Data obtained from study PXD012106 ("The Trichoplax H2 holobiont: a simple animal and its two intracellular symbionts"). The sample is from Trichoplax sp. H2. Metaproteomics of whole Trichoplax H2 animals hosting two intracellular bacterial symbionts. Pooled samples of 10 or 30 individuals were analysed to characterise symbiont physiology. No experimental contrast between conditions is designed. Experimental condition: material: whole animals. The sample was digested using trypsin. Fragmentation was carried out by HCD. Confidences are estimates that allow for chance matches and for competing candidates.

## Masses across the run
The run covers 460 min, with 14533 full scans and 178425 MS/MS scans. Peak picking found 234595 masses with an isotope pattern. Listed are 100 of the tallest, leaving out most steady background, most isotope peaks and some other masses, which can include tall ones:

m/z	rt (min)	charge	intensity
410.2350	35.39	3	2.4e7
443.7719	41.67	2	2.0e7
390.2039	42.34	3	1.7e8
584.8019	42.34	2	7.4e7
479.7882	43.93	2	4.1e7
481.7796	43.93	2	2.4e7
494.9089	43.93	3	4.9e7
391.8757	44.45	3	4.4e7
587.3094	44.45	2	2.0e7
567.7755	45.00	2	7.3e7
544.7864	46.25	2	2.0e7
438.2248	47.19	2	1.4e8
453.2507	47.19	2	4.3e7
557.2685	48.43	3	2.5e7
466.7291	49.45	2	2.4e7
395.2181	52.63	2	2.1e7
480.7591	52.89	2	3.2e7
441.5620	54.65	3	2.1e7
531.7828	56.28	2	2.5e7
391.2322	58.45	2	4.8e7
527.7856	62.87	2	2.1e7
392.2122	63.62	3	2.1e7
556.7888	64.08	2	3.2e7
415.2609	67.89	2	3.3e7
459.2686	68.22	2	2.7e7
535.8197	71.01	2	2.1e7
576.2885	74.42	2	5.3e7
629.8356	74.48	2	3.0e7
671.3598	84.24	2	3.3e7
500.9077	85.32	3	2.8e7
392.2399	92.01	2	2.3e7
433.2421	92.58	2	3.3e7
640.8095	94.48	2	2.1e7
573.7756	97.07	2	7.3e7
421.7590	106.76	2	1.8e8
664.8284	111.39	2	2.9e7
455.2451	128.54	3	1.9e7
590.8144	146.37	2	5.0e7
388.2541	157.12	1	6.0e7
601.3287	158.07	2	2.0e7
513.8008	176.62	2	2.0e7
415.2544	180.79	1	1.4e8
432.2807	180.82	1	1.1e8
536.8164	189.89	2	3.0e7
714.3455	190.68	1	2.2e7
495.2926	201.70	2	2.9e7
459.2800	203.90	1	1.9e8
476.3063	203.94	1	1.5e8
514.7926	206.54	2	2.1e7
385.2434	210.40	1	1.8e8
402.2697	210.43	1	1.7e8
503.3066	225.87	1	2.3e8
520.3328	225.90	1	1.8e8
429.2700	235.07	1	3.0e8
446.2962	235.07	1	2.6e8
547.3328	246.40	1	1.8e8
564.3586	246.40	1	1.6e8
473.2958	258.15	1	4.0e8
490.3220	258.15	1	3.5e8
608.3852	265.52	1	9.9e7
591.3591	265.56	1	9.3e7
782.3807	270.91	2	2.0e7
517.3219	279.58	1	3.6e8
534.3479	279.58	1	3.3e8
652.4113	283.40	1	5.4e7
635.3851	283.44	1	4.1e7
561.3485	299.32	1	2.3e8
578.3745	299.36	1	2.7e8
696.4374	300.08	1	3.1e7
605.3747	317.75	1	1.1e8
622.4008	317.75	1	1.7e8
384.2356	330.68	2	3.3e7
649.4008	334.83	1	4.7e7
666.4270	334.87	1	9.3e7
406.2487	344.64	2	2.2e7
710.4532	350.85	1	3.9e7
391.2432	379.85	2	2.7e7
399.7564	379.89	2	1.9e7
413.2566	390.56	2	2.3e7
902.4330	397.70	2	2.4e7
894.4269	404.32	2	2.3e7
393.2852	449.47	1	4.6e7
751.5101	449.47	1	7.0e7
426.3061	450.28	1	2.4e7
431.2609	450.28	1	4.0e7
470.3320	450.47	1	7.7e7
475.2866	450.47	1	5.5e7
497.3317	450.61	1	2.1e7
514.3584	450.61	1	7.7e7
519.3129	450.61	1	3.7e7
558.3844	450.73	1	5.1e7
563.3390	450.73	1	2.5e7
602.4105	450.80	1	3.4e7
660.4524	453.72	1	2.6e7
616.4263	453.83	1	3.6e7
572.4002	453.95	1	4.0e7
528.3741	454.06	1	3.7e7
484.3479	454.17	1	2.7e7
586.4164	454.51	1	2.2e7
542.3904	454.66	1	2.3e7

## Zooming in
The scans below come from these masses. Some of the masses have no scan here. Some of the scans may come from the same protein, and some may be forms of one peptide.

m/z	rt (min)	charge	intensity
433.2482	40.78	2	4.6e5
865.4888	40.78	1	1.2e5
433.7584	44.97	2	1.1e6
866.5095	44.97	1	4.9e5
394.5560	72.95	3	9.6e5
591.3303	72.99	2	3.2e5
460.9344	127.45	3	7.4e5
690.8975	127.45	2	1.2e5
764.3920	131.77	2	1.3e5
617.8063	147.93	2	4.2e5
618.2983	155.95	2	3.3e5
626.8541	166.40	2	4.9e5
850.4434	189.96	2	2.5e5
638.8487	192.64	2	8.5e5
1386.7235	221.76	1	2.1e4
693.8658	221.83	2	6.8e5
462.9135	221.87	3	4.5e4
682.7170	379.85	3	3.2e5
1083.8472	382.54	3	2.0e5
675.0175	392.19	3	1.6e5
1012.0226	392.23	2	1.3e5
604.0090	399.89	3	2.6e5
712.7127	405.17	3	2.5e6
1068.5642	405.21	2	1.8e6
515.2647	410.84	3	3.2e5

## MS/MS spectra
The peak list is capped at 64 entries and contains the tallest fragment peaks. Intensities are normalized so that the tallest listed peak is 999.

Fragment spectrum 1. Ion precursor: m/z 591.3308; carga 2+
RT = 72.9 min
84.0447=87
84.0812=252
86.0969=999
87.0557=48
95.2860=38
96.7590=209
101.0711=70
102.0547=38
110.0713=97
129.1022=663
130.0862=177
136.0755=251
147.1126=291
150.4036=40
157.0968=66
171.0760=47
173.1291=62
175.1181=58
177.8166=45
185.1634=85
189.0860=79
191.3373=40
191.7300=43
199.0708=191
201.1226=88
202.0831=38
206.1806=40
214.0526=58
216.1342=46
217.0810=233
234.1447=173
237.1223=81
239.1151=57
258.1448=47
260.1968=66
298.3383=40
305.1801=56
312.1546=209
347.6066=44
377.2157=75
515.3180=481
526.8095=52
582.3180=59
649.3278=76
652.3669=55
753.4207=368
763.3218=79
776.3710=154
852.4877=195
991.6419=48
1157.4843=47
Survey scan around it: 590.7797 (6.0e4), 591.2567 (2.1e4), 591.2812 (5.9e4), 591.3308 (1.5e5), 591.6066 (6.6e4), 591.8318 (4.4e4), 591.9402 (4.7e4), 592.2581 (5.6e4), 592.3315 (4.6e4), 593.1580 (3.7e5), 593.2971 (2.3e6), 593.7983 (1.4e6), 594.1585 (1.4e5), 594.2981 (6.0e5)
Peak assignments:
- y1 +K, 147.1126
- y2 +S, 234.1447
- y3 +A, 305.1801
- y5 +PL, 515.3180
- y6 +H, 652.3669
- y7 +T, 753.4207
- y7^2+, 377.2157
- y8 +V, 852.4877
- y10^2+ +SI, 526.8095
- b2 +ES, 217.0810
- y1-H2O, 129.1022
- y1-NH3, 130.0862
- y2-H2O, 216.1342
- b2-H2O, 199.0708
- b3-H2O, 312.1546
- b6-H2O, 649.3278
- a1, 102.0547
- a2, 189.0860
- parent-H2O^2+, 582.3180
- SI-CO internal, 173.1291
- SI internal, 201.1226
- TH internal, 239.1151
- E-H2O immonium, 84.0447
- K-NH3 immonium, 84.0812
- L/I immonium, 86.0969
- H immonium, 110.0713
Putative peptide: ESIVTHPLASK (almost certain)
Protein: Uncharacterized protein (TRIADDRAFT_57393, B3RZB6, Trichoplax adhaerens)

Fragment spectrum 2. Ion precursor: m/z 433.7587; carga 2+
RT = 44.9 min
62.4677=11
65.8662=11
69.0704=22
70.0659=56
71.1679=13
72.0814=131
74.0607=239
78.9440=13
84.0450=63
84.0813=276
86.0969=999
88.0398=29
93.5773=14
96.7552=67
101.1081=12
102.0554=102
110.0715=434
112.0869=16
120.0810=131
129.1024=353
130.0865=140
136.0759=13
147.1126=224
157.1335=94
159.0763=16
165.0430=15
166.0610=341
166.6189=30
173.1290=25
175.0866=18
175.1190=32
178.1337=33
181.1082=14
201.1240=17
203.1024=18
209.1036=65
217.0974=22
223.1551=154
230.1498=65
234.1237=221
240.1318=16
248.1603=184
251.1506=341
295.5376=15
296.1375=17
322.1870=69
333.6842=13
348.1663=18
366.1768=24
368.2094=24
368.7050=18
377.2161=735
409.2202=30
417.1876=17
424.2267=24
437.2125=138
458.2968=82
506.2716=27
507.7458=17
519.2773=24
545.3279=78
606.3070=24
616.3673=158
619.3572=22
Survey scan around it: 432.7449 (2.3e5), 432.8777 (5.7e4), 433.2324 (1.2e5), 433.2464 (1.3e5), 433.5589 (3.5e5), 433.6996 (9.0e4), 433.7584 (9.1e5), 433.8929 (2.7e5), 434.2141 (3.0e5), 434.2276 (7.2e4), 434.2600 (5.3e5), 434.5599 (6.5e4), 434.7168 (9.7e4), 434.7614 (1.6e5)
Peak assignments:
- y1 +K, 147.1126
- y2 +T, 248.1603
- y4 +PI, 458.2968
- y5 +S, 545.3279
- y6 +A, 616.3673
- y7^2+ +H, 377.2161
- b2 +IH, 251.1506
- b3 +A, 322.1870
- b4 +S, 409.2202
- b5 +P, 506.2716
- b6 +I, 619.3572
- y1-H2O, 129.1024
- y1-NH3, 130.0865
- y2-H2O, 230.1498
- y7-H2O^2+, 368.2094
- y7-NH3^2+, 368.7050
- a2, 223.1551
- AS internal, 159.0763
- HA-CO internal, 181.1082
- HA internal, 209.1036
- HAS internal, 296.1375
- P immonium, 70.0659
- T immonium, 74.0607
- K-NH3 immonium, 84.0813
- L/I immonium, 86.0969
- K immonium, 101.1081
- H immonium, 110.0715
Putative peptide: IHASPITK (almost certain)
Protein: AAA+ ATPase domain-containing protein (TRIADDRAFT_63181, B3RLH5, Trichoplax adhaerens)

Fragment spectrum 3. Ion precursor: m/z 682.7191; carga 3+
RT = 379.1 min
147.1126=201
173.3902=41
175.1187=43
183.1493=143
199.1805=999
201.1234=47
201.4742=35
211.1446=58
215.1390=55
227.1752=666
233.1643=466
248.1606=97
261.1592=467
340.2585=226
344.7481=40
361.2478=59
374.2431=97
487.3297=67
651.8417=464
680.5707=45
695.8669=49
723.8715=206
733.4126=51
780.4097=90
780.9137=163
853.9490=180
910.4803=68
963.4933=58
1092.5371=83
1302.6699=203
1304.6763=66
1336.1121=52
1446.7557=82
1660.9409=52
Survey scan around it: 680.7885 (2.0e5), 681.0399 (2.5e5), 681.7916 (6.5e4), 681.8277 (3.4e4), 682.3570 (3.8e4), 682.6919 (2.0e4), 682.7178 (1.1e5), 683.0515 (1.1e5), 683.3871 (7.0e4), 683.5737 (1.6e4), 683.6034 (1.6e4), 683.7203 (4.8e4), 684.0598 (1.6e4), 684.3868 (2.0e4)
Peak assignments:
- y1 +K, 147.1126
- y2 +T, 248.1606
- y3 +L, 361.2478
- y6 +EKD, 733.4126
- y8 +TE, 963.4933
- y9 +E, 1092.5371
- y11 +PI, 1302.6699
- y11^2+, 651.8417
- y13 +GS, 1446.7557
- y13^2+, 723.8715
- y14^2+ +I, 780.4097
- y15^2+ +F, 853.9490
- y16^2+ +I, 910.4803
- b2 +LI, 227.1752
- b3 +I, 340.2585
- b4 +F, 487.3297
- a2, 199.1805
- PI-CO internal, 183.1493
- PI internal, 211.1446
- LT internal, 215.1390
- IF-CO internal, 233.1643
- IF internal, 261.1592
- IIF internal, 374.2431
- y14^2+ iso1, 780.9137
Putative peptide: LIIFIGSPIETEEKDLTK (almost certain)
Protein: 26S proteasome non-ATPase regulatory subunit 4 (TRIADDRAFT_36585, B3S8Y1, Trichoplax adhaerens)

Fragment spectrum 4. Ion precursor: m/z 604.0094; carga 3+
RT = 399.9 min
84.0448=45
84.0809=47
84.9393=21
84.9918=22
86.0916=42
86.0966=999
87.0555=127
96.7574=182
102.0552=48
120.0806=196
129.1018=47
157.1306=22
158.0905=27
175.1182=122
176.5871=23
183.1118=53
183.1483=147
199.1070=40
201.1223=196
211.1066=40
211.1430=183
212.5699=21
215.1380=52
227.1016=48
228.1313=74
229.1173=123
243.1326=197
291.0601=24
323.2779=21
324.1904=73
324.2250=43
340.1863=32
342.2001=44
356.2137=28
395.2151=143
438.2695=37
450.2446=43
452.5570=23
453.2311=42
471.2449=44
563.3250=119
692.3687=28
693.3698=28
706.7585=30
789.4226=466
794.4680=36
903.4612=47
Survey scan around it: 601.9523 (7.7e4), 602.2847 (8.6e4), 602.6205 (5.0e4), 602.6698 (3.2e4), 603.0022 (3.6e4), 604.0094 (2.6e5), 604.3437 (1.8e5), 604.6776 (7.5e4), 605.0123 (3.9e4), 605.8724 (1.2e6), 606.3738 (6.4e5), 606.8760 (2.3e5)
Peak assignments:
- y1 +R, 175.1182
- y3 +FQ, 450.2446
- y4 +L, 563.3250
- y5 +E, 692.3687
- y6 +P, 789.4226
- y6^2+, 395.2151
- y7 +N, 903.4612
- b2 +EV, 229.1173
- b3 +I, 342.2001
- b4 +E, 471.2449
- b7 +LPL, 794.4680
- y1-NH3, 158.0905
- b2-H2O, 211.1066
- b3-H2O, 324.1904
- b4-H2O, 453.2311
- a1, 102.0552
- a2, 201.1223
- LP-CO internal, 183.1483
- PE-CO internal, 199.1070
- LP internal, 211.1430
- IE-CO internal, 215.1380
- PE internal, 227.1016
- LN internal, 228.1313
- IE internal, 243.1326
- LPL internal, 324.2250
- ELP internal, 340.1863
- IEL internal, 356.2137
- PLLN internal, 438.2695
- E-H2O immonium, 84.0448
- L/I immonium, 86.0966
- N immonium, 87.0555
- F immonium, 120.0806
Putative peptide: EVIELPLLNPELFQR (almost certain)
Protein: AAA+ ATPase domain-containing protein (TRIADDRAFT_63181, B3RLH5, Trichoplax adhaerens)

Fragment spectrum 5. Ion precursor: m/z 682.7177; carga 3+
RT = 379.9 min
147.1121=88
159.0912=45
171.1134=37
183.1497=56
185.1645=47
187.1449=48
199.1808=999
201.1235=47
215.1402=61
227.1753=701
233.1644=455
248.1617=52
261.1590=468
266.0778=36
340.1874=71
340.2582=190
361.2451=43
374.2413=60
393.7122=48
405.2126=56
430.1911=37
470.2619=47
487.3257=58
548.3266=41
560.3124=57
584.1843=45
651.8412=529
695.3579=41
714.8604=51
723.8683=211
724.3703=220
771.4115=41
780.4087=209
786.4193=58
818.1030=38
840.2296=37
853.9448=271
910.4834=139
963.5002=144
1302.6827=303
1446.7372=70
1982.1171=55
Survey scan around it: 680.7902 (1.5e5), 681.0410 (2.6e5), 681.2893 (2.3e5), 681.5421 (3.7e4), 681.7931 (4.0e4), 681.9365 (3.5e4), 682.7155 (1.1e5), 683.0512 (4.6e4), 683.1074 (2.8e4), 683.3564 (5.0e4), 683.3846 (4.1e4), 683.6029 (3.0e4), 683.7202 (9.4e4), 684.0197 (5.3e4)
The same precursor as scan 3. Shared peaks include that scan's y8, y11, y11^2+, y13, y13^2+, y14^2+, y15^2+ and y16^2+.
Peak assignments:
- y1 +K, 147.1121
- y2 +T, 248.1617
- y3 +L, 361.2451
- y8, 963.5002
- y11 +PIE, 1302.6827
- y11^2+, 651.8412
- y12^2+ +S, 695.3579
- y13 +G, 1446.7372
- y13^2+, 723.8683
- y14^2+ +I, 780.4087
- y15^2+ +F, 853.9448
- y16^2+ +I, 910.4834
- b2 +LI, 227.1753
- b3 +I, 340.2582
- b4 +F, 487.3257
- y13-H2O^2+, 714.8604
- y14-H2O^2+, 771.4115
- a2, 199.1808
- IG internal, 171.1134
- LT-CO internal, 187.1449
- LT internal, 215.1402
- IF-CO internal, 233.1644
- IF internal, 261.1590
- PIE internal, 340.1874
- IIF internal, 374.2413
- FIGS internal, 405.2126
- y13^2+ iso1, 724.3703
Putative peptide: LIIFIGSPIETEEKDLTK (almost certain)
Protein: 26S proteasome non-ATPase regulatory subunit 4 (TRIADDRAFT_36585, B3S8Y1, Trichoplax adhaerens)

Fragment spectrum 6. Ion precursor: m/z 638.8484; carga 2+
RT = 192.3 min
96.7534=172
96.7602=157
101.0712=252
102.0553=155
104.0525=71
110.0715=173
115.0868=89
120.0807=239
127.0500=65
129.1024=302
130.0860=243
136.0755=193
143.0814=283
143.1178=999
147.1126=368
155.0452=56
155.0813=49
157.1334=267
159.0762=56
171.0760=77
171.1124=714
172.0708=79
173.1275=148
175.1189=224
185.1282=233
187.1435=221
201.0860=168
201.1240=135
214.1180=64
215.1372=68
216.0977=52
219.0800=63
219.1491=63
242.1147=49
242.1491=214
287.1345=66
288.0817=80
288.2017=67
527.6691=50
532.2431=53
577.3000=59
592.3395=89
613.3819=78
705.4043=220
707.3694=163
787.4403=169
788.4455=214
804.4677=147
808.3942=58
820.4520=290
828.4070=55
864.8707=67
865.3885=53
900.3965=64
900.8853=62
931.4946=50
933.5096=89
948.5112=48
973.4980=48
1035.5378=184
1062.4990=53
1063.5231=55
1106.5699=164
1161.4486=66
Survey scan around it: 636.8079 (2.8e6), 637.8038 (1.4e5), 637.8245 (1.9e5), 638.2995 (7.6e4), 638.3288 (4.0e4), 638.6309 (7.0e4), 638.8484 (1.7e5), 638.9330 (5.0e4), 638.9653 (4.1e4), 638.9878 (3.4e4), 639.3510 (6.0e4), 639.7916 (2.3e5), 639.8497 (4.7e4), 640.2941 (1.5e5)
Peak assignments:
- y1 +K, 147.1126
- y5, 592.3395
- y6 +D, 707.3694
- y7 +L, 820.4520
- y8 +Q, 948.5112
- y9 +S, 1035.5378
- y10 +A, 1106.5699
- b2 +AV, 171.1124
- b3 +A, 242.1491
- y1-H2O, 129.1024
- y1-NH3, 130.0860
- y8-NH3, 931.4946
- a2, 143.1178
- ASQ internal, 287.1345
- Q immonium, 101.0712
- F immonium, 120.0807
Putative peptide: AVASQLDANFLK (almost certain)
Protein: AAA+ ATPase domain-containing protein (TRIADDRAFT_63181, B3RLH5, Trichoplax adhaerens)

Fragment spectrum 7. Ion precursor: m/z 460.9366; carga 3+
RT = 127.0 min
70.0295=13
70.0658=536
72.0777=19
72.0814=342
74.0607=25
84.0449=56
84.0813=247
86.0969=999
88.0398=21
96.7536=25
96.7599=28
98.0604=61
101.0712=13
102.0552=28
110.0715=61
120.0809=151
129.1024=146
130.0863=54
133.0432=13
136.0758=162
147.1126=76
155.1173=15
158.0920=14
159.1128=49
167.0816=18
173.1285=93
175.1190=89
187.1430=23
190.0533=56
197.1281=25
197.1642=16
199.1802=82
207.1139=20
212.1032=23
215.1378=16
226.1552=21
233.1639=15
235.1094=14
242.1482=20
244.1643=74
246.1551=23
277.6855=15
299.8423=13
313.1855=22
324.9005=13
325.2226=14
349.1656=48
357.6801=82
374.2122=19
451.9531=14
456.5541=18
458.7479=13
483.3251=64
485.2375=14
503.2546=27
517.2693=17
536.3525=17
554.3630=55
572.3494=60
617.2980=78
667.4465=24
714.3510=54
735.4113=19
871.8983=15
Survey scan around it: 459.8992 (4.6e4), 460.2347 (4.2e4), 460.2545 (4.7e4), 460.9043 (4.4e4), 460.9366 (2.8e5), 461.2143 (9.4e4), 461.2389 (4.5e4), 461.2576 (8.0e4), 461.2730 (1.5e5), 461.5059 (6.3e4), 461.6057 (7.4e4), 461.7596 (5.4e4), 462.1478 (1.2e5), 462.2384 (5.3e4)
Peak assignments:
- y1 +R, 175.1190
- y2 +A, 246.1551
- y3 +Q, 374.2122
- y4 +E, 503.2546
- y5 +N, 617.2980
- y6 +P, 714.3510
- y6^2+, 357.6801
- b4, 483.3251
- b5 +A, 554.3630
- b5^2+, 277.6855
- b6 +L, 667.4465
- y1-NH3, 158.0920
- y6-NH3^2+, 349.1656
- b4-H2O^2+, 233.1639
- b5-H2O, 536.3525
- b6-H2O^2+, 325.2226
- PN internal, 212.1032
- IQ internal, 242.1482
- QIA internal, 313.1855
- P immonium, 70.0658
- E-H2O immonium, 84.0449
- K-NH3 immonium, 84.0813
- L/I immonium, 86.0969
- Q immonium, 101.0712
- E immonium, 102.0552
Putative peptide: KIQIALPNEQAR (almost certain)
Protein: AAA+ ATPase domain-containing protein (TRIADDRAFT_63181, B3RLH5, Trichoplax adhaerens)

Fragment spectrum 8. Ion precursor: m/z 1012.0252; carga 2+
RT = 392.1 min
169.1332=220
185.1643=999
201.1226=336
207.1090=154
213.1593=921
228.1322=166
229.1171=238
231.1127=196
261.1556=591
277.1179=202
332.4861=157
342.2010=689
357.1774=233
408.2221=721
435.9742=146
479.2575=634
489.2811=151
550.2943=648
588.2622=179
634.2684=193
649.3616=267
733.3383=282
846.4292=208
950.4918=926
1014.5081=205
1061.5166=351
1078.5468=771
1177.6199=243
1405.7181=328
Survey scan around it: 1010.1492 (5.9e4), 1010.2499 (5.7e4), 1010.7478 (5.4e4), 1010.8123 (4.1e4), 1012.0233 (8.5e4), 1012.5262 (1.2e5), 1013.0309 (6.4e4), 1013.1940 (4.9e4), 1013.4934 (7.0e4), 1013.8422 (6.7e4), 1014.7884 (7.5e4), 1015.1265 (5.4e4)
Peak assignments:
- y2 +NK, 261.1556
- y3 +F, 408.2221
- y4 +A, 479.2575
- y5 +A, 550.2943
- y6 +V, 649.3616
- y9 +SVD, 950.4918
- y10 +Q, 1078.5468
- y11 +V, 1177.6199
- y13 +DL, 1405.7181
- b2 +IV, 213.1593
- b3 +E, 342.2010
- b6 +FED, 733.3383
- b7 +L, 846.4292
- y10-NH3, 1061.5166
- a2, 185.1643
- VE-CO internal, 201.1226
- VQ internal, 228.1322
- VE internal, 229.1171
- EF internal, 277.1179
- DVAA internal, 357.1774
Putative peptide: IVEFEDLVQSVDVAAFNK (almost certain)
Protein: Translation elongation factor EF1B beta/delta subunit guanine nucleotide exchange domain-containing protein (TRIADDRAFT_38008, B3S2B9, Trichoplax adhaerens)

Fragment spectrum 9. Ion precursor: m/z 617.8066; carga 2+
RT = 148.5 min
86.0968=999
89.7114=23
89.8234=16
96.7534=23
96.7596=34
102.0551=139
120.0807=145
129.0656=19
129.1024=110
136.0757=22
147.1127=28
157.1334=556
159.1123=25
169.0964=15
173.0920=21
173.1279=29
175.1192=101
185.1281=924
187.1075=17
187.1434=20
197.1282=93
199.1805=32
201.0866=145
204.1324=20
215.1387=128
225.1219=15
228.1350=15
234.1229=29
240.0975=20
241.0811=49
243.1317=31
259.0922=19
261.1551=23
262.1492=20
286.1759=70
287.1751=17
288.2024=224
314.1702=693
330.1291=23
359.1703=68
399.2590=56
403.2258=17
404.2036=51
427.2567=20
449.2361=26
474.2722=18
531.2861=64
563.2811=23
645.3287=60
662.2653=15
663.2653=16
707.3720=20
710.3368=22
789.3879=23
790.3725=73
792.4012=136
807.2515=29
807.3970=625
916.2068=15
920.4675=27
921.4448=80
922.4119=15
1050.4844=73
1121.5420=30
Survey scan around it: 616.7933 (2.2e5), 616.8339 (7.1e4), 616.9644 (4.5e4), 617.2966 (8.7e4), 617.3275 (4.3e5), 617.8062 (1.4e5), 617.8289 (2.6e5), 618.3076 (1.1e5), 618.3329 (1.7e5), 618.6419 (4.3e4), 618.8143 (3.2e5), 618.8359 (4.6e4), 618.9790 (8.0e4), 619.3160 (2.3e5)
Peak assignments:
- y1 +R, 175.1192
- y2 +L, 288.2024
- y3 +D, 403.2258
- y4 +A, 474.2722
- y5 +G, 531.2861
- y6 +N, 645.3287
- y7 +F, 792.4012
- y8 +E, 921.4448
- y9 +E, 1050.4844
- y10 +A, 1121.5420
- b2 +LA, 185.1281
- b3 +E, 314.1702
- a2, 157.1334
- a3, 286.1759
- GA internal, 129.0656
- AE-CO internal, 173.0920
- AE internal, 201.0866
- EE-H2O internal, 241.0811
- EE internal, 259.0922
- AEE internal, 330.1291
- L/I immonium, 86.0968
- E immonium, 102.0551
- F immonium, 120.0807
Putative peptide: LAEEFNGADLR (almost certain)
Protein: AAA+ ATPase domain-containing protein (TRIADDRAFT_63181, B3RLH5, Trichoplax adhaerens)
Probable second peptide in the scan: IAEIPFNSTNK (2+, m/z 617.33): y1 147.1127, y2 261.1551, b4 427.2567, y4 449.2361, y5 563.2811, y7 807.3970

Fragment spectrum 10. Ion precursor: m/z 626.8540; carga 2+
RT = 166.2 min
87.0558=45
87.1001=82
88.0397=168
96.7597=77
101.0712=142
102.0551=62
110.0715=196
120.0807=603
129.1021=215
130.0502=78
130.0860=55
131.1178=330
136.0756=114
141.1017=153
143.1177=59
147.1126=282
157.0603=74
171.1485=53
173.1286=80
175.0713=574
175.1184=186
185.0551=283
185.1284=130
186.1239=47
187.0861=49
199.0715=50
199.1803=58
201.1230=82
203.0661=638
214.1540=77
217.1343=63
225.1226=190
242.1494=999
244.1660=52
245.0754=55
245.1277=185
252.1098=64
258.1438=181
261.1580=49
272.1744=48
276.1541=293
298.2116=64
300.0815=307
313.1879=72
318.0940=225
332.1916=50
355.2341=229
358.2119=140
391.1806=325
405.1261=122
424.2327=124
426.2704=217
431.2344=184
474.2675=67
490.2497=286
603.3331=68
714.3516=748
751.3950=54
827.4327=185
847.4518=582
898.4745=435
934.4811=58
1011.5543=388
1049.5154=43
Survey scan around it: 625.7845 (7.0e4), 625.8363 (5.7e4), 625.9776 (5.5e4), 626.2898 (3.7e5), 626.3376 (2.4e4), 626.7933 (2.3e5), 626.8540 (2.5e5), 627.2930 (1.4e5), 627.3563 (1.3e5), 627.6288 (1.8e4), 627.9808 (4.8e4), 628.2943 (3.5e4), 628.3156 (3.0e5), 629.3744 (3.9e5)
Compared with scan 7, this peptide measures about 128.09 Da lighter. The peaks in common include that scan's y1 and y6. Shifted by that mass: that scan's b4 to 355.2341 (b3 here), b5 to 426.2704 (b4 here).
Peak assignments:
- y1 +R, 175.1184
- y6, 714.3516
- y7 +L, 827.4327
- y8 +A, 898.4745
- y9 +I, 1011.5543
- b2 +IQ, 242.1494
- b3 +I, 355.2341
- b4 +A, 426.2704
- b2-NH3, 225.1226
- a2, 214.1540
- IAL internal, 298.2116
- QIA internal, 313.1879
- N immonium, 87.0558
- Q immonium, 101.0712
- E immonium, 102.0551
Putative peptide: IQIALPNEQAR (almost certain)
Protein: AAA+ ATPase domain-containing protein (TRIADDRAFT_63181, B3RLH5, Trichoplax adhaerens)
Probable second peptide in the scan: DSDSPFIVDEK (2+, m/z 626.29): y1 147.1126, b2 203.0661, y2 276.1541, b3 318.0940, y3 391.1806, b4 405.1261, y4 490.2497, y5 603.3331, y7 847.4518, y8 934.4811, y9 1049.5154

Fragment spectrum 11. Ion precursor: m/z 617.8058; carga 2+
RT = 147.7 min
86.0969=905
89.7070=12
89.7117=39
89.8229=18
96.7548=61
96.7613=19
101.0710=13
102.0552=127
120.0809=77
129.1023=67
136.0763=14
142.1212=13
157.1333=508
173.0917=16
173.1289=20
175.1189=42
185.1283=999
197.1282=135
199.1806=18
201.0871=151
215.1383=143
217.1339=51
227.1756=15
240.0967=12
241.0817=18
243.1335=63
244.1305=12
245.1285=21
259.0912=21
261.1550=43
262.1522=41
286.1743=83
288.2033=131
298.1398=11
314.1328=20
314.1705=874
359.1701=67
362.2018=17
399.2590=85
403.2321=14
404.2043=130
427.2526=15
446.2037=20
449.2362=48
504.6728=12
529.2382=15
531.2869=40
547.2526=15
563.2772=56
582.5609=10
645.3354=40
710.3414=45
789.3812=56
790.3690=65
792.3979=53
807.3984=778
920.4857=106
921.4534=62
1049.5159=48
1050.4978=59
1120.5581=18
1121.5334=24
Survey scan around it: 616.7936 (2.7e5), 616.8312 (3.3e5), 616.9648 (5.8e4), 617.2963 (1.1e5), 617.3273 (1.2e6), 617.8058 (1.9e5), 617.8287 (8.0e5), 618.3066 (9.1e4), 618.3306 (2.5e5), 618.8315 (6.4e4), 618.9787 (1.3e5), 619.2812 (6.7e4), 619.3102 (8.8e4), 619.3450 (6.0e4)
The same precursor as scan 9. Recurring here: scan 9's y2, y3, y5, y6, y7, y8, y9 and y10.
Peak assignments:
- y1 +R, 175.1189
- y2 +L, 288.2033
- y3 +D, 403.2321
- y5 +GA, 531.2869
- y6 +N, 645.3354
- y7 +F, 792.3979
- y8 +E, 921.4534
- y9 +E, 1050.4978
- y10 +A, 1121.5334
- b2 +LA, 185.1283
- b3 +E, 314.1705
- a2, 157.1333
- a3, 286.1743
- AE-CO internal, 173.0917
- AE internal, 201.0871
- EE-H2O internal, 241.0817
- EE internal, 259.0912
- L/I immonium, 86.0969
- E immonium, 102.0552
- F immonium, 120.0809
Putative peptide: LAEEFNGADLR (almost certain)
Protein: AAA+ ATPase domain-containing protein (TRIADDRAFT_63181, B3RLH5, Trichoplax adhaerens)
Probable second peptide in the scan: IAEIPFNSTNK (2+, m/z 617.33): y2 261.1550, y3 362.2018, b4 427.2526, y4 449.2362, y5 563.2772, y7 807.3984, y8 920.4857, y10 1120.5581

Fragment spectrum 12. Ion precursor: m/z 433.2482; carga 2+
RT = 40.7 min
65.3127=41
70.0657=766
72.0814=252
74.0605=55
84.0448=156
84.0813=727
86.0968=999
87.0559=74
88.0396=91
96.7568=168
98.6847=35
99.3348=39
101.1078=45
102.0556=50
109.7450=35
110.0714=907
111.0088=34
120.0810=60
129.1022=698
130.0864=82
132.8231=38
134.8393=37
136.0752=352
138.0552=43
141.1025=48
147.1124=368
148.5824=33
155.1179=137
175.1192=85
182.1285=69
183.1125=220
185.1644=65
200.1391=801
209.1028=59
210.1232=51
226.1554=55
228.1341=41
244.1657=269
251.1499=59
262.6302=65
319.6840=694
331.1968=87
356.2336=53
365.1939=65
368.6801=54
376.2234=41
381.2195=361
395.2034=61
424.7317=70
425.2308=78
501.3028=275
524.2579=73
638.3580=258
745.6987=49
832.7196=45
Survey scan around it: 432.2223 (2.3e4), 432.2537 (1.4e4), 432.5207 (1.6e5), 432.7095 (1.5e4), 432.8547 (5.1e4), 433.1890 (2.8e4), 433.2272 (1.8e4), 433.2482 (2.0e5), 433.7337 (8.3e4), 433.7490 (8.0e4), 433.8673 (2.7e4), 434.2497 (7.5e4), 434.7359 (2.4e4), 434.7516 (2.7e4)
Peak assignments:
- y1 +K, 147.1124
- y2 +P, 244.1657
- y3 +S, 331.1968
- y5 +AV, 501.3028
- y6 +H, 638.3580
- y6^2+, 319.6840
- y7^2+ +L, 376.2234
- b2 +NL, 228.1341
- b3 +H, 365.1939
- y1-H2O, 129.1022
- y1-NH3, 130.0864
- y2-H2O, 226.1554
- b2-H2O, 210.1232
- a1, 87.0559
- a2, 200.1391
- parent-NH3^2+, 424.7317
- HA internal, 209.1028
- LH internal, 251.1499
- HAVS internal, 395.2034
- P immonium, 70.0657
- V immonium, 72.0814
- K-NH3 immonium, 84.0813
- L/I immonium, 86.0968
- K immonium, 101.1078
- H immonium, 110.0714
Putative peptide: NLHAVSPK (almost certain)
Protein: 26S proteasome non-ATPase regulatory subunit 4 (TRIADDRAFT_36585, B3S8Y1, Trichoplax adhaerens)

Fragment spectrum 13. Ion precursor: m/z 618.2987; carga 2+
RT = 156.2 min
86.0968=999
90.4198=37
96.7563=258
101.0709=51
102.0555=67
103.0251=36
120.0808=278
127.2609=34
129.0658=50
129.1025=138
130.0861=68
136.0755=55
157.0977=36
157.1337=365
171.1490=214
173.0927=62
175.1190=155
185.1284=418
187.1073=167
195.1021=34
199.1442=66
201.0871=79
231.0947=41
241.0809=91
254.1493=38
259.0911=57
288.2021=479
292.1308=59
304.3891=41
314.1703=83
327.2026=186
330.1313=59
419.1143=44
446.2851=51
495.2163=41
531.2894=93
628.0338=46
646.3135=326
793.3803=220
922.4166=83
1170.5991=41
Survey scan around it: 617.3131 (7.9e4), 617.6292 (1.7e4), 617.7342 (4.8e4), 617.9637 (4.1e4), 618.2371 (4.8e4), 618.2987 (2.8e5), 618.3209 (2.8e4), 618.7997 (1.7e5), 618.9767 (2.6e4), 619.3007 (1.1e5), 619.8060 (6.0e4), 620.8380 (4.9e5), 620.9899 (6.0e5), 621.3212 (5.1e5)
Against scan 9, the neutral mass is about 0.98 Da heavier. The peaks in common include scan 9's b2, b3, y1, y2 and y5. Moved by the same mass: scan 9's y6 to 646.3135, y7 to 793.3803, y8 to 922.4166.
Peak assignments:
- y1 +R, 175.1190
- y2 +L, 288.2021
- y5 +GAD, 531.2894
- y6 +N(+0.98), 646.3135
- y7 +F, 793.3803
- y8 +E, 922.4166
- b2 +LA, 185.1284
- b3 +E, 314.1703
- a2, 157.1337
- GA-CO internal, 101.0709
- GA internal, 129.0658
- AE-CO internal, 173.0927
- AE internal, 201.0871
- EE-CO internal, 231.0947
- EE-H2O internal, 241.0809
- EE internal, 259.0911
- AEE internal, 330.1313
- L/I immonium, 86.0968
- E immonium, 102.0555
- F immonium, 120.0808
Putative peptide: LAEEFN(+0.98)GADLR (almost certain)
Protein: AAA+ ATPase domain-containing protein (TRIADDRAFT_63181, B3RLH5, Trichoplax adhaerens)

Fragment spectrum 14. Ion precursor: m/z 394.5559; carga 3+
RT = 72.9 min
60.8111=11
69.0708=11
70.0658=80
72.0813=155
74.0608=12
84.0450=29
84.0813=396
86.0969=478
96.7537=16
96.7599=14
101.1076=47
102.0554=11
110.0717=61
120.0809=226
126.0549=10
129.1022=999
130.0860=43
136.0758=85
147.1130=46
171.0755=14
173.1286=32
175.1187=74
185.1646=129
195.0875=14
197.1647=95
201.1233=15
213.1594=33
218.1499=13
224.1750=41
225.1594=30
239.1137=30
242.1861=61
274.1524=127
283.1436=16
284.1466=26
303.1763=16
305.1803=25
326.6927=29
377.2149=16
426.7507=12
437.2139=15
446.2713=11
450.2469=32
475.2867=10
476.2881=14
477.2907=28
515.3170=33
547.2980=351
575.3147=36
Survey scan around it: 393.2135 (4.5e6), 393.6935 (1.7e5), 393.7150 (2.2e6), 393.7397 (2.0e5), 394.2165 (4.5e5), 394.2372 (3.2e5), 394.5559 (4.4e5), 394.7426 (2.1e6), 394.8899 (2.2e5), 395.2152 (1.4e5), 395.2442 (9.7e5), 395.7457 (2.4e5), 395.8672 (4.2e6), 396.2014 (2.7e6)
The same neutral mass as scan 1, in a different charge state and at about the same time. The peaks in common include scan 1's y1, y3, y5 and y7^2+.
Peak assignments:
- y1 +K, 147.1130
- y1^2+, 74.0608
- y3 +AS, 305.1803
- y5 +PL, 515.3170
- y6^2+ +H, 326.6927
- y7^2+ +T, 377.2149
- y8^2+ +V, 426.7507
- y1-H2O, 129.1022
- y1-NH3, 130.0860
- y4-NH3^2+, 201.1233
- a1, 102.0554
- P immonium, 70.0658
- V immonium, 72.0813
- E-H2O immonium, 84.0450
- K-NH3 immonium, 84.0813
- L/I immonium, 86.0969
- K immonium, 101.1076
- H immonium, 110.0717
Putative peptide: ESIVTHPLASK (highly likely)
Protein: Uncharacterized protein (TRIADDRAFT_57393, B3RZB6, Trichoplax adhaerens)

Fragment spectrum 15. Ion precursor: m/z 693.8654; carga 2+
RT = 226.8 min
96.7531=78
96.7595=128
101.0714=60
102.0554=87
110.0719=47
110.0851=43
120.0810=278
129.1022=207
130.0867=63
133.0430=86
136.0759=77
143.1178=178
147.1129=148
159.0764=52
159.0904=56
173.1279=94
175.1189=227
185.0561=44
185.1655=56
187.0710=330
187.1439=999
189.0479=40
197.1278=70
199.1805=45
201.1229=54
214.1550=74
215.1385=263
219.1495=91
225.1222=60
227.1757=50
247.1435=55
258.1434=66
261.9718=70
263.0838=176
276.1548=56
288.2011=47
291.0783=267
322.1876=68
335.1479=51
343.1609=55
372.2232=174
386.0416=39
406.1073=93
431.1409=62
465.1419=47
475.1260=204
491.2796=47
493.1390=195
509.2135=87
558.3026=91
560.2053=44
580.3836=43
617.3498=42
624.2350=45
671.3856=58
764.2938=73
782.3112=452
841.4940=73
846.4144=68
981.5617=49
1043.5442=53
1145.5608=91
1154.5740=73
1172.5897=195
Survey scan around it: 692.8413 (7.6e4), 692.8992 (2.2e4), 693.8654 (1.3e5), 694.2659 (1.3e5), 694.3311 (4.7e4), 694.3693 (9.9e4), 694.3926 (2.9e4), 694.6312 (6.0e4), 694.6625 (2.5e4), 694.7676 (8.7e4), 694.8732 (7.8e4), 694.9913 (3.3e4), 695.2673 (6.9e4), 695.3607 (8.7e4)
Peak assignments:
- y1 +K, 147.1129
- y4 +GPA, 372.2232
- y5 +W, 558.3026
- y6 +L, 671.3856
- y8 +GL, 841.4940
- y10 +SD, 1043.5442
- y11 +E, 1172.5897
- b2 +TI, 215.1385
- y1-H2O, 129.1022
- y1-NH3, 130.0867
- y2-NH3, 201.1229
- y11-H2O, 1154.5740
- b2-H2O, 197.1278
- a2, 187.1439
- E immonium, 102.0554
- W immonium, 159.0904
Putative peptide: TIESDGLLWGPAK (almost certain)
Protein: Translation elongation factor EF1B beta/delta subunit guanine nucleotide exchange domain-containing protein (TRIADDRAFT_38008, B3S2B9, Trichoplax adhaerens)

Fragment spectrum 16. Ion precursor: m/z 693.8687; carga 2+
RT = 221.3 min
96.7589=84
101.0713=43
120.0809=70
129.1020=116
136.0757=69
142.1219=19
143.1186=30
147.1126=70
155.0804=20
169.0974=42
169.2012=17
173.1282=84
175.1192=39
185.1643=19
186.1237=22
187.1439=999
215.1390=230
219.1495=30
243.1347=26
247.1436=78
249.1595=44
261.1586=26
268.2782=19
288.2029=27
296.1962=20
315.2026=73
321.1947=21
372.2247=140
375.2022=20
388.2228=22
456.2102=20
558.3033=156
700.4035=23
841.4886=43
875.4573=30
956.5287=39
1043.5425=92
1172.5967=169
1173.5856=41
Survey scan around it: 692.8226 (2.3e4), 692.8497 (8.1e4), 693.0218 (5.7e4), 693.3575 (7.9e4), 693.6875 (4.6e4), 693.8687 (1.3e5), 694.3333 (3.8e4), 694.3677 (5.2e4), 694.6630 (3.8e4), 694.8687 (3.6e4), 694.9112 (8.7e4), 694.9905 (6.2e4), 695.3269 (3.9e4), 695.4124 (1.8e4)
Same precursor as scan 15, but 6 min earlier. Shared peaks include that scan's b2, y1, y4, y5, y8, y10 and y11.
Peak assignments:
- y1 +K, 147.1126
- y3 +PA, 315.2026
- y4 +G, 372.2247
- y5 +W, 558.3033
- y8 +GLL, 841.4886
- y9 +D, 956.5287
- y10 +S, 1043.5425
- y11 +E, 1172.5967
- b2 +TI, 215.1390
- y1-H2O, 129.1020
- a2, 187.1439
- GP internal, 155.0804
- PA internal, 169.0974
- IE internal, 243.1347
Putative peptide: TIESDGLLWGPAK (almost certain)
Protein: Translation elongation factor EF1B beta/delta subunit guanine nucleotide exchange domain-containing protein (TRIADDRAFT_38008, B3S2B9, Trichoplax adhaerens)

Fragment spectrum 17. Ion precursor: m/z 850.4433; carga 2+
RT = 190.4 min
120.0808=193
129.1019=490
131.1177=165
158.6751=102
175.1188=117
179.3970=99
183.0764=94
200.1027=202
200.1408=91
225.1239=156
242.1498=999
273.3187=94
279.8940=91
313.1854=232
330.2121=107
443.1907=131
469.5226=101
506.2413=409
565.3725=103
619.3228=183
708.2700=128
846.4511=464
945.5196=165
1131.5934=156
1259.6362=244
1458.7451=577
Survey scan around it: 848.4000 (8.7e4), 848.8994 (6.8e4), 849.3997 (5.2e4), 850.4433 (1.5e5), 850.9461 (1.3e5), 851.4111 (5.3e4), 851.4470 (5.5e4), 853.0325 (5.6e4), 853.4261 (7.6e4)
Peak assignments:
- y4, 506.2413
- y5 +L, 619.3228
- y7 +NL, 846.4511
- y8 +V, 945.5196
- y10 +DA, 1131.5934
- y11 +Q, 1259.6362
- y13 +AQ, 1458.7451
- b2 +IQ, 242.1498
- b3 +A, 313.1854
- y1-H2O, 129.1019
- y2-H2O, 200.1408
- b2-NH3, 225.1239
- QA internal, 200.1027
- AQQD internal, 443.1907
Putative peptide: IQAQQDAVNLLC(+57.02)QAK (almost certain)
Protein: 26S proteasome non-ATPase regulatory subunit 4 (TRIADDRAFT_36585, B3S8Y1, Trichoplax adhaerens)

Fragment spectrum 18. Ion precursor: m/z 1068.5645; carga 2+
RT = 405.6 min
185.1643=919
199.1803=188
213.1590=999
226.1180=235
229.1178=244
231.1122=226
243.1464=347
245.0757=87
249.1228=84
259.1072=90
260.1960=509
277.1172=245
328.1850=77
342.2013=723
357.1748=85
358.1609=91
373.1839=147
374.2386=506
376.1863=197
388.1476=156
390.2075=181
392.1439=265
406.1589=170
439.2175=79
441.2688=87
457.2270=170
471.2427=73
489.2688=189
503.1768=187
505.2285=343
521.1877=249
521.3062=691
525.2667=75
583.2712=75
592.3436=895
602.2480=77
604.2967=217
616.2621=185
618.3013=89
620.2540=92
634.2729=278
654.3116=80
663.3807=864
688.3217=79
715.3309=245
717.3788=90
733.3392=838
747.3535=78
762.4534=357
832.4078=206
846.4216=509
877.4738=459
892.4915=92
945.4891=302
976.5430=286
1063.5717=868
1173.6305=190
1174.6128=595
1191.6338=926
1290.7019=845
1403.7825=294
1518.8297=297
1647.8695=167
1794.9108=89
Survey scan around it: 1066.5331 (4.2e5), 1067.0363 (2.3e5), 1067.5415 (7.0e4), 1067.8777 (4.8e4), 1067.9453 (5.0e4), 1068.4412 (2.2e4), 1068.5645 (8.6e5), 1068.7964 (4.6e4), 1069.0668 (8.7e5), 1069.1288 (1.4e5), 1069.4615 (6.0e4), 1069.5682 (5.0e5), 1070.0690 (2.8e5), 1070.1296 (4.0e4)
Compared with scan 8, the neutral mass is about 113.08 Da heavier. The peaks in common include that scan's b2, b3, b6 and b7. Shifted by that mass: that scan's y2 to 374.2386 (y3 here), y3 to 521.3062 (y4 here), y4 to 592.3436 (y5 here), y5 to 663.3807 (y6 here), y6 to 762.4534 (y7 here).
Peak assignments:
- y2 +KL, 260.1960
- y3 +N, 374.2386
- y4 +F, 521.3062
- y5 +A, 592.3436
- y6 +A, 663.3807
- y7 +V, 762.4534
- y8 +D, 877.4738
- y9 +V, 976.5430
- y10 +S, 1063.5717
- y11 +Q, 1191.6338
- y12 +V, 1290.7019
- y13 +L, 1403.7825
- y16 +FED, 1794.9108
- b2 +IV, 213.1590
- b3 +E, 342.2013
- b4 +F, 489.2688
- b6 +ED, 733.3392
- b7 +L, 846.4216
- b8 +V, 945.4891
- y11-H2O, 1173.6305
- y11-NH3, 1174.6128
- b6-H2O, 715.3309
- a2, 185.1643
- VE internal, 229.1178
- NK internal, 243.1464
- ED internal, 245.0757
- EF-CO internal, 249.1228
- EF-H2O internal, 259.1072
- EF internal, 277.1172
- DLV internal, 328.1850
- DVAA internal, 357.1748
- EDL internal, 358.1609
- VEF internal, 376.1863
- EFE-H2O internal, 388.1476
- FED internal, 392.1439
- EFE internal, 406.1589
- EDLV internal, 457.2270
- VEFE internal, 505.2285
- EFED internal, 521.1877
Putative peptide: IVEFEDLVQSVDVAAFNKL (almost certain)
Protein: Translation elongation factor EF1B beta/delta subunit guanine nucleotide exchange domain-containing protein (TRIADDRAFT_38008, B3S2B9, Trichoplax adhaerens)

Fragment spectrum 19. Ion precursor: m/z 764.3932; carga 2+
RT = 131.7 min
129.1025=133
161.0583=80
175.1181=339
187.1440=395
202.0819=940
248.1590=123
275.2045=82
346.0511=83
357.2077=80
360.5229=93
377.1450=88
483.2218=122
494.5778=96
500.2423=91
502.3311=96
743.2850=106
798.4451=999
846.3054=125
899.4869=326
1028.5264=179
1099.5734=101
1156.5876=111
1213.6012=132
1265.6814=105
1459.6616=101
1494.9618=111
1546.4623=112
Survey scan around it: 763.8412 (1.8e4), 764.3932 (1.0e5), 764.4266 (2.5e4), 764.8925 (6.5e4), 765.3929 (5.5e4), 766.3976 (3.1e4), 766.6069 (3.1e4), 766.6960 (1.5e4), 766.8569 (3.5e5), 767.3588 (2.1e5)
Peak assignments:
- y1 +R, 175.1181
- y7, 798.4451
- y8 +T, 899.4869
- y9 +E, 1028.5264
- y10 +A, 1099.5734
- y11 +G, 1156.5876
- y12 +G, 1213.6012
- b2 +SN, 202.0819
- b6, 500.2423
- b6-NH3, 483.2218
Putative peptide: SNLGGAETPGEQIVR (almost certain)
Protein: Myb-like domain-containing protein (TRIADDRAFT_58588, B3S344, Trichoplax adhaerens)

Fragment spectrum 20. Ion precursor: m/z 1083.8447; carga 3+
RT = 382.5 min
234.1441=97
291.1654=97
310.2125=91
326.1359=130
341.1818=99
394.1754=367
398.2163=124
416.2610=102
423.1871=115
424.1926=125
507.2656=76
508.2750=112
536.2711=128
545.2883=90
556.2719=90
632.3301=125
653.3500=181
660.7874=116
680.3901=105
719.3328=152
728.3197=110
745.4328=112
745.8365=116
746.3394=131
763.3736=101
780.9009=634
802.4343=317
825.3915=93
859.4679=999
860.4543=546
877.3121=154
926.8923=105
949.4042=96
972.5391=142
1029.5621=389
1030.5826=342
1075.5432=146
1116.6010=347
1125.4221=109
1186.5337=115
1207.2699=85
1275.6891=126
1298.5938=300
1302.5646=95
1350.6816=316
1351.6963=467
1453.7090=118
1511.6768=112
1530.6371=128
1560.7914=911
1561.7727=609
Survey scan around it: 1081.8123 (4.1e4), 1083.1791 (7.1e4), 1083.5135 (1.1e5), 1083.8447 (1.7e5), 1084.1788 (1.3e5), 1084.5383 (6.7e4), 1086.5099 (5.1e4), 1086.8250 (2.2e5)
Peak assignments:
- y3 +QIR, 416.2610
- y5 +SE, 632.3301
- y6 +L, 745.4328
- y7 +G, 802.4343
- y8 +G, 859.4679
- y9 +I, 972.5391
- y10 +G, 1029.5621
- y11 +S, 1116.6010
- y13 +SF, 1350.6816
- y24^2+, 1298.5938
- b6, 653.3500
- b13, 1530.6371
- b3-H2O, 326.1359
- b4-H2O, 423.1871
- b5-H2O, 536.2711
- b22-H2O^2+, 1186.5337
- PLV internal, 310.2125
- y13 iso1, 1351.6963
Putative peptide: EVDPLVYN(+0.98)MSHEDPGDVSFSGIGGLSEQIR via the M+1 peak (more likely than not) or EVDPLVYNMSHEDPGDVSFSGIGGLSEQIR via the M+2 peak (less likely)
Protein: AAA+ ATPase domain-containing protein (TRIADDRAFT_63181, B3RLH5, Trichoplax adhaerens)

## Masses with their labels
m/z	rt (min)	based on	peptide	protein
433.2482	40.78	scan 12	NLHAVSPK	26S proteasome non-ATPase regulatory subunit 4 (B3S8Y1)
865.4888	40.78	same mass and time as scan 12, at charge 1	NLHAVSPK	26S proteasome non-ATPase regulatory subunit 4 (B3S8Y1)
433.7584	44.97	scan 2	IHASPITK	AAA+ ATPase domain-containing protein (B3RLH5)
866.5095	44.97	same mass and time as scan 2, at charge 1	IHASPITK	AAA+ ATPase domain-containing protein (B3RLH5)
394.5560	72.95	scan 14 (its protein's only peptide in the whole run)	ESIVTHPLASK	Uncharacterized protein (B3RZB6) (rests on one peptide)
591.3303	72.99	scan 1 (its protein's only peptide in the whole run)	ESIVTHPLASK	Uncharacterized protein (B3RZB6) (rests on one peptide)
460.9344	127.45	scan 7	KIQIALPNEQAR	AAA+ ATPase domain-containing protein (B3RLH5)
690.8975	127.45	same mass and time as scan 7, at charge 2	KIQIALPNEQAR	AAA+ ATPase domain-containing protein (B3RLH5)
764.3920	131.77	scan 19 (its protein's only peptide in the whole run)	SNLGGAETPGEQIVR	Myb-like domain-containing protein (B3S344) (rests on one peptide)
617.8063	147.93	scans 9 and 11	LAEEFNGADLR	AAA+ ATPase domain-containing protein (B3RLH5)
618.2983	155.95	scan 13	LAEEFN(+0.98)GADLR	AAA+ ATPase domain-containing protein (B3RLH5)
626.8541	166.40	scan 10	IQIALPNEQAR	AAA+ ATPase domain-containing protein (B3RLH5)
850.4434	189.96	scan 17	IQAQQDAVNLLC(+57.02)QAK	26S proteasome non-ATPase regulatory subunit 4 (B3S8Y1)
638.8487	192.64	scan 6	AVASQLDANFLK	AAA+ ATPase domain-containing protein (B3RLH5)
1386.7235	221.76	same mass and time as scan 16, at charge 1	TIESDGLLWGPAK	Translation elongation factor EF1B beta/delta subunit guanine nucleotide exchange domain-containing protein (B3S2B9)
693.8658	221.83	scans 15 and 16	TIESDGLLWGPAK	Translation elongation factor EF1B beta/delta subunit guanine nucleotide exchange domain-containing protein (B3S2B9)
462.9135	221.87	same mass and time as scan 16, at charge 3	TIESDGLLWGPAK	Translation elongation factor EF1B beta/delta subunit guanine nucleotide exchange domain-containing protein (B3S2B9)
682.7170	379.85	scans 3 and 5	LIIFIGSPIETEEKDLTK	26S proteasome non-ATPase regulatory subunit 4 (B3S8Y1)
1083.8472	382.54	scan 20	EVDPLVYN(+0.98)MSHEDPGDVSFSGIGGLSEQIR via the M+1 peak (uncertain)	AAA+ ATPase domain-containing protein (B3RLH5)
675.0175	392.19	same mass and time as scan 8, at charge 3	IVEFEDLVQSVDVAAFNK	Translation elongation factor EF1B beta/delta subunit guanine nucleotide exchange domain-containing protein (B3S2B9)
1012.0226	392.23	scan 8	IVEFEDLVQSVDVAAFNK	Translation elongation factor EF1B beta/delta subunit guanine nucleotide exchange domain-containing protein (B3S2B9)
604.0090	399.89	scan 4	EVIELPLLNPELFQR	AAA+ ATPase domain-containing protein (B3RLH5)
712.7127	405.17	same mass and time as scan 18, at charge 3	IVEFEDLVQSVDVAAFNKL	Translation elongation factor EF1B beta/delta subunit guanine nucleotide exchange domain-containing protein (B3S2B9)
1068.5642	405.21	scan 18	IVEFEDLVQSVDVAAFNKL	Translation elongation factor EF1B beta/delta subunit guanine nucleotide exchange domain-containing protein (B3S2B9)
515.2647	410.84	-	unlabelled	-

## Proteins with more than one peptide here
- Scans 2, 4, 6, 7, 9, 10, 11, 13 and 20: 7 peptides of AAA+ ATPase domain-containing protein (TRIADDRAFT_63181, B3RLH5, Trichoplax adhaerens). These scans cover residues 112-141, 145-159, 184-195, 296-307, 313-320 and 332-342 of its 387 residues.
- Scans 3, 5, 12 and 17: 3 peptides of 26S proteasome non-ATPase regulatory subunit 4 (TRIADDRAFT_36585, B3S8Y1, Trichoplax adhaerens). These scans cover residues 26-40, 74-81 and 109-126 of its 364 residues.
- Scans 8, 15, 16 and 18: 3 peptides of Translation elongation factor EF1B beta/delta subunit guanine nucleotide exchange domain-containing protein (TRIADDRAFT_38008, B3S2B9, Trichoplax adhaerens). These scans cover residues 35-47 and 78-96 of its 96 residues.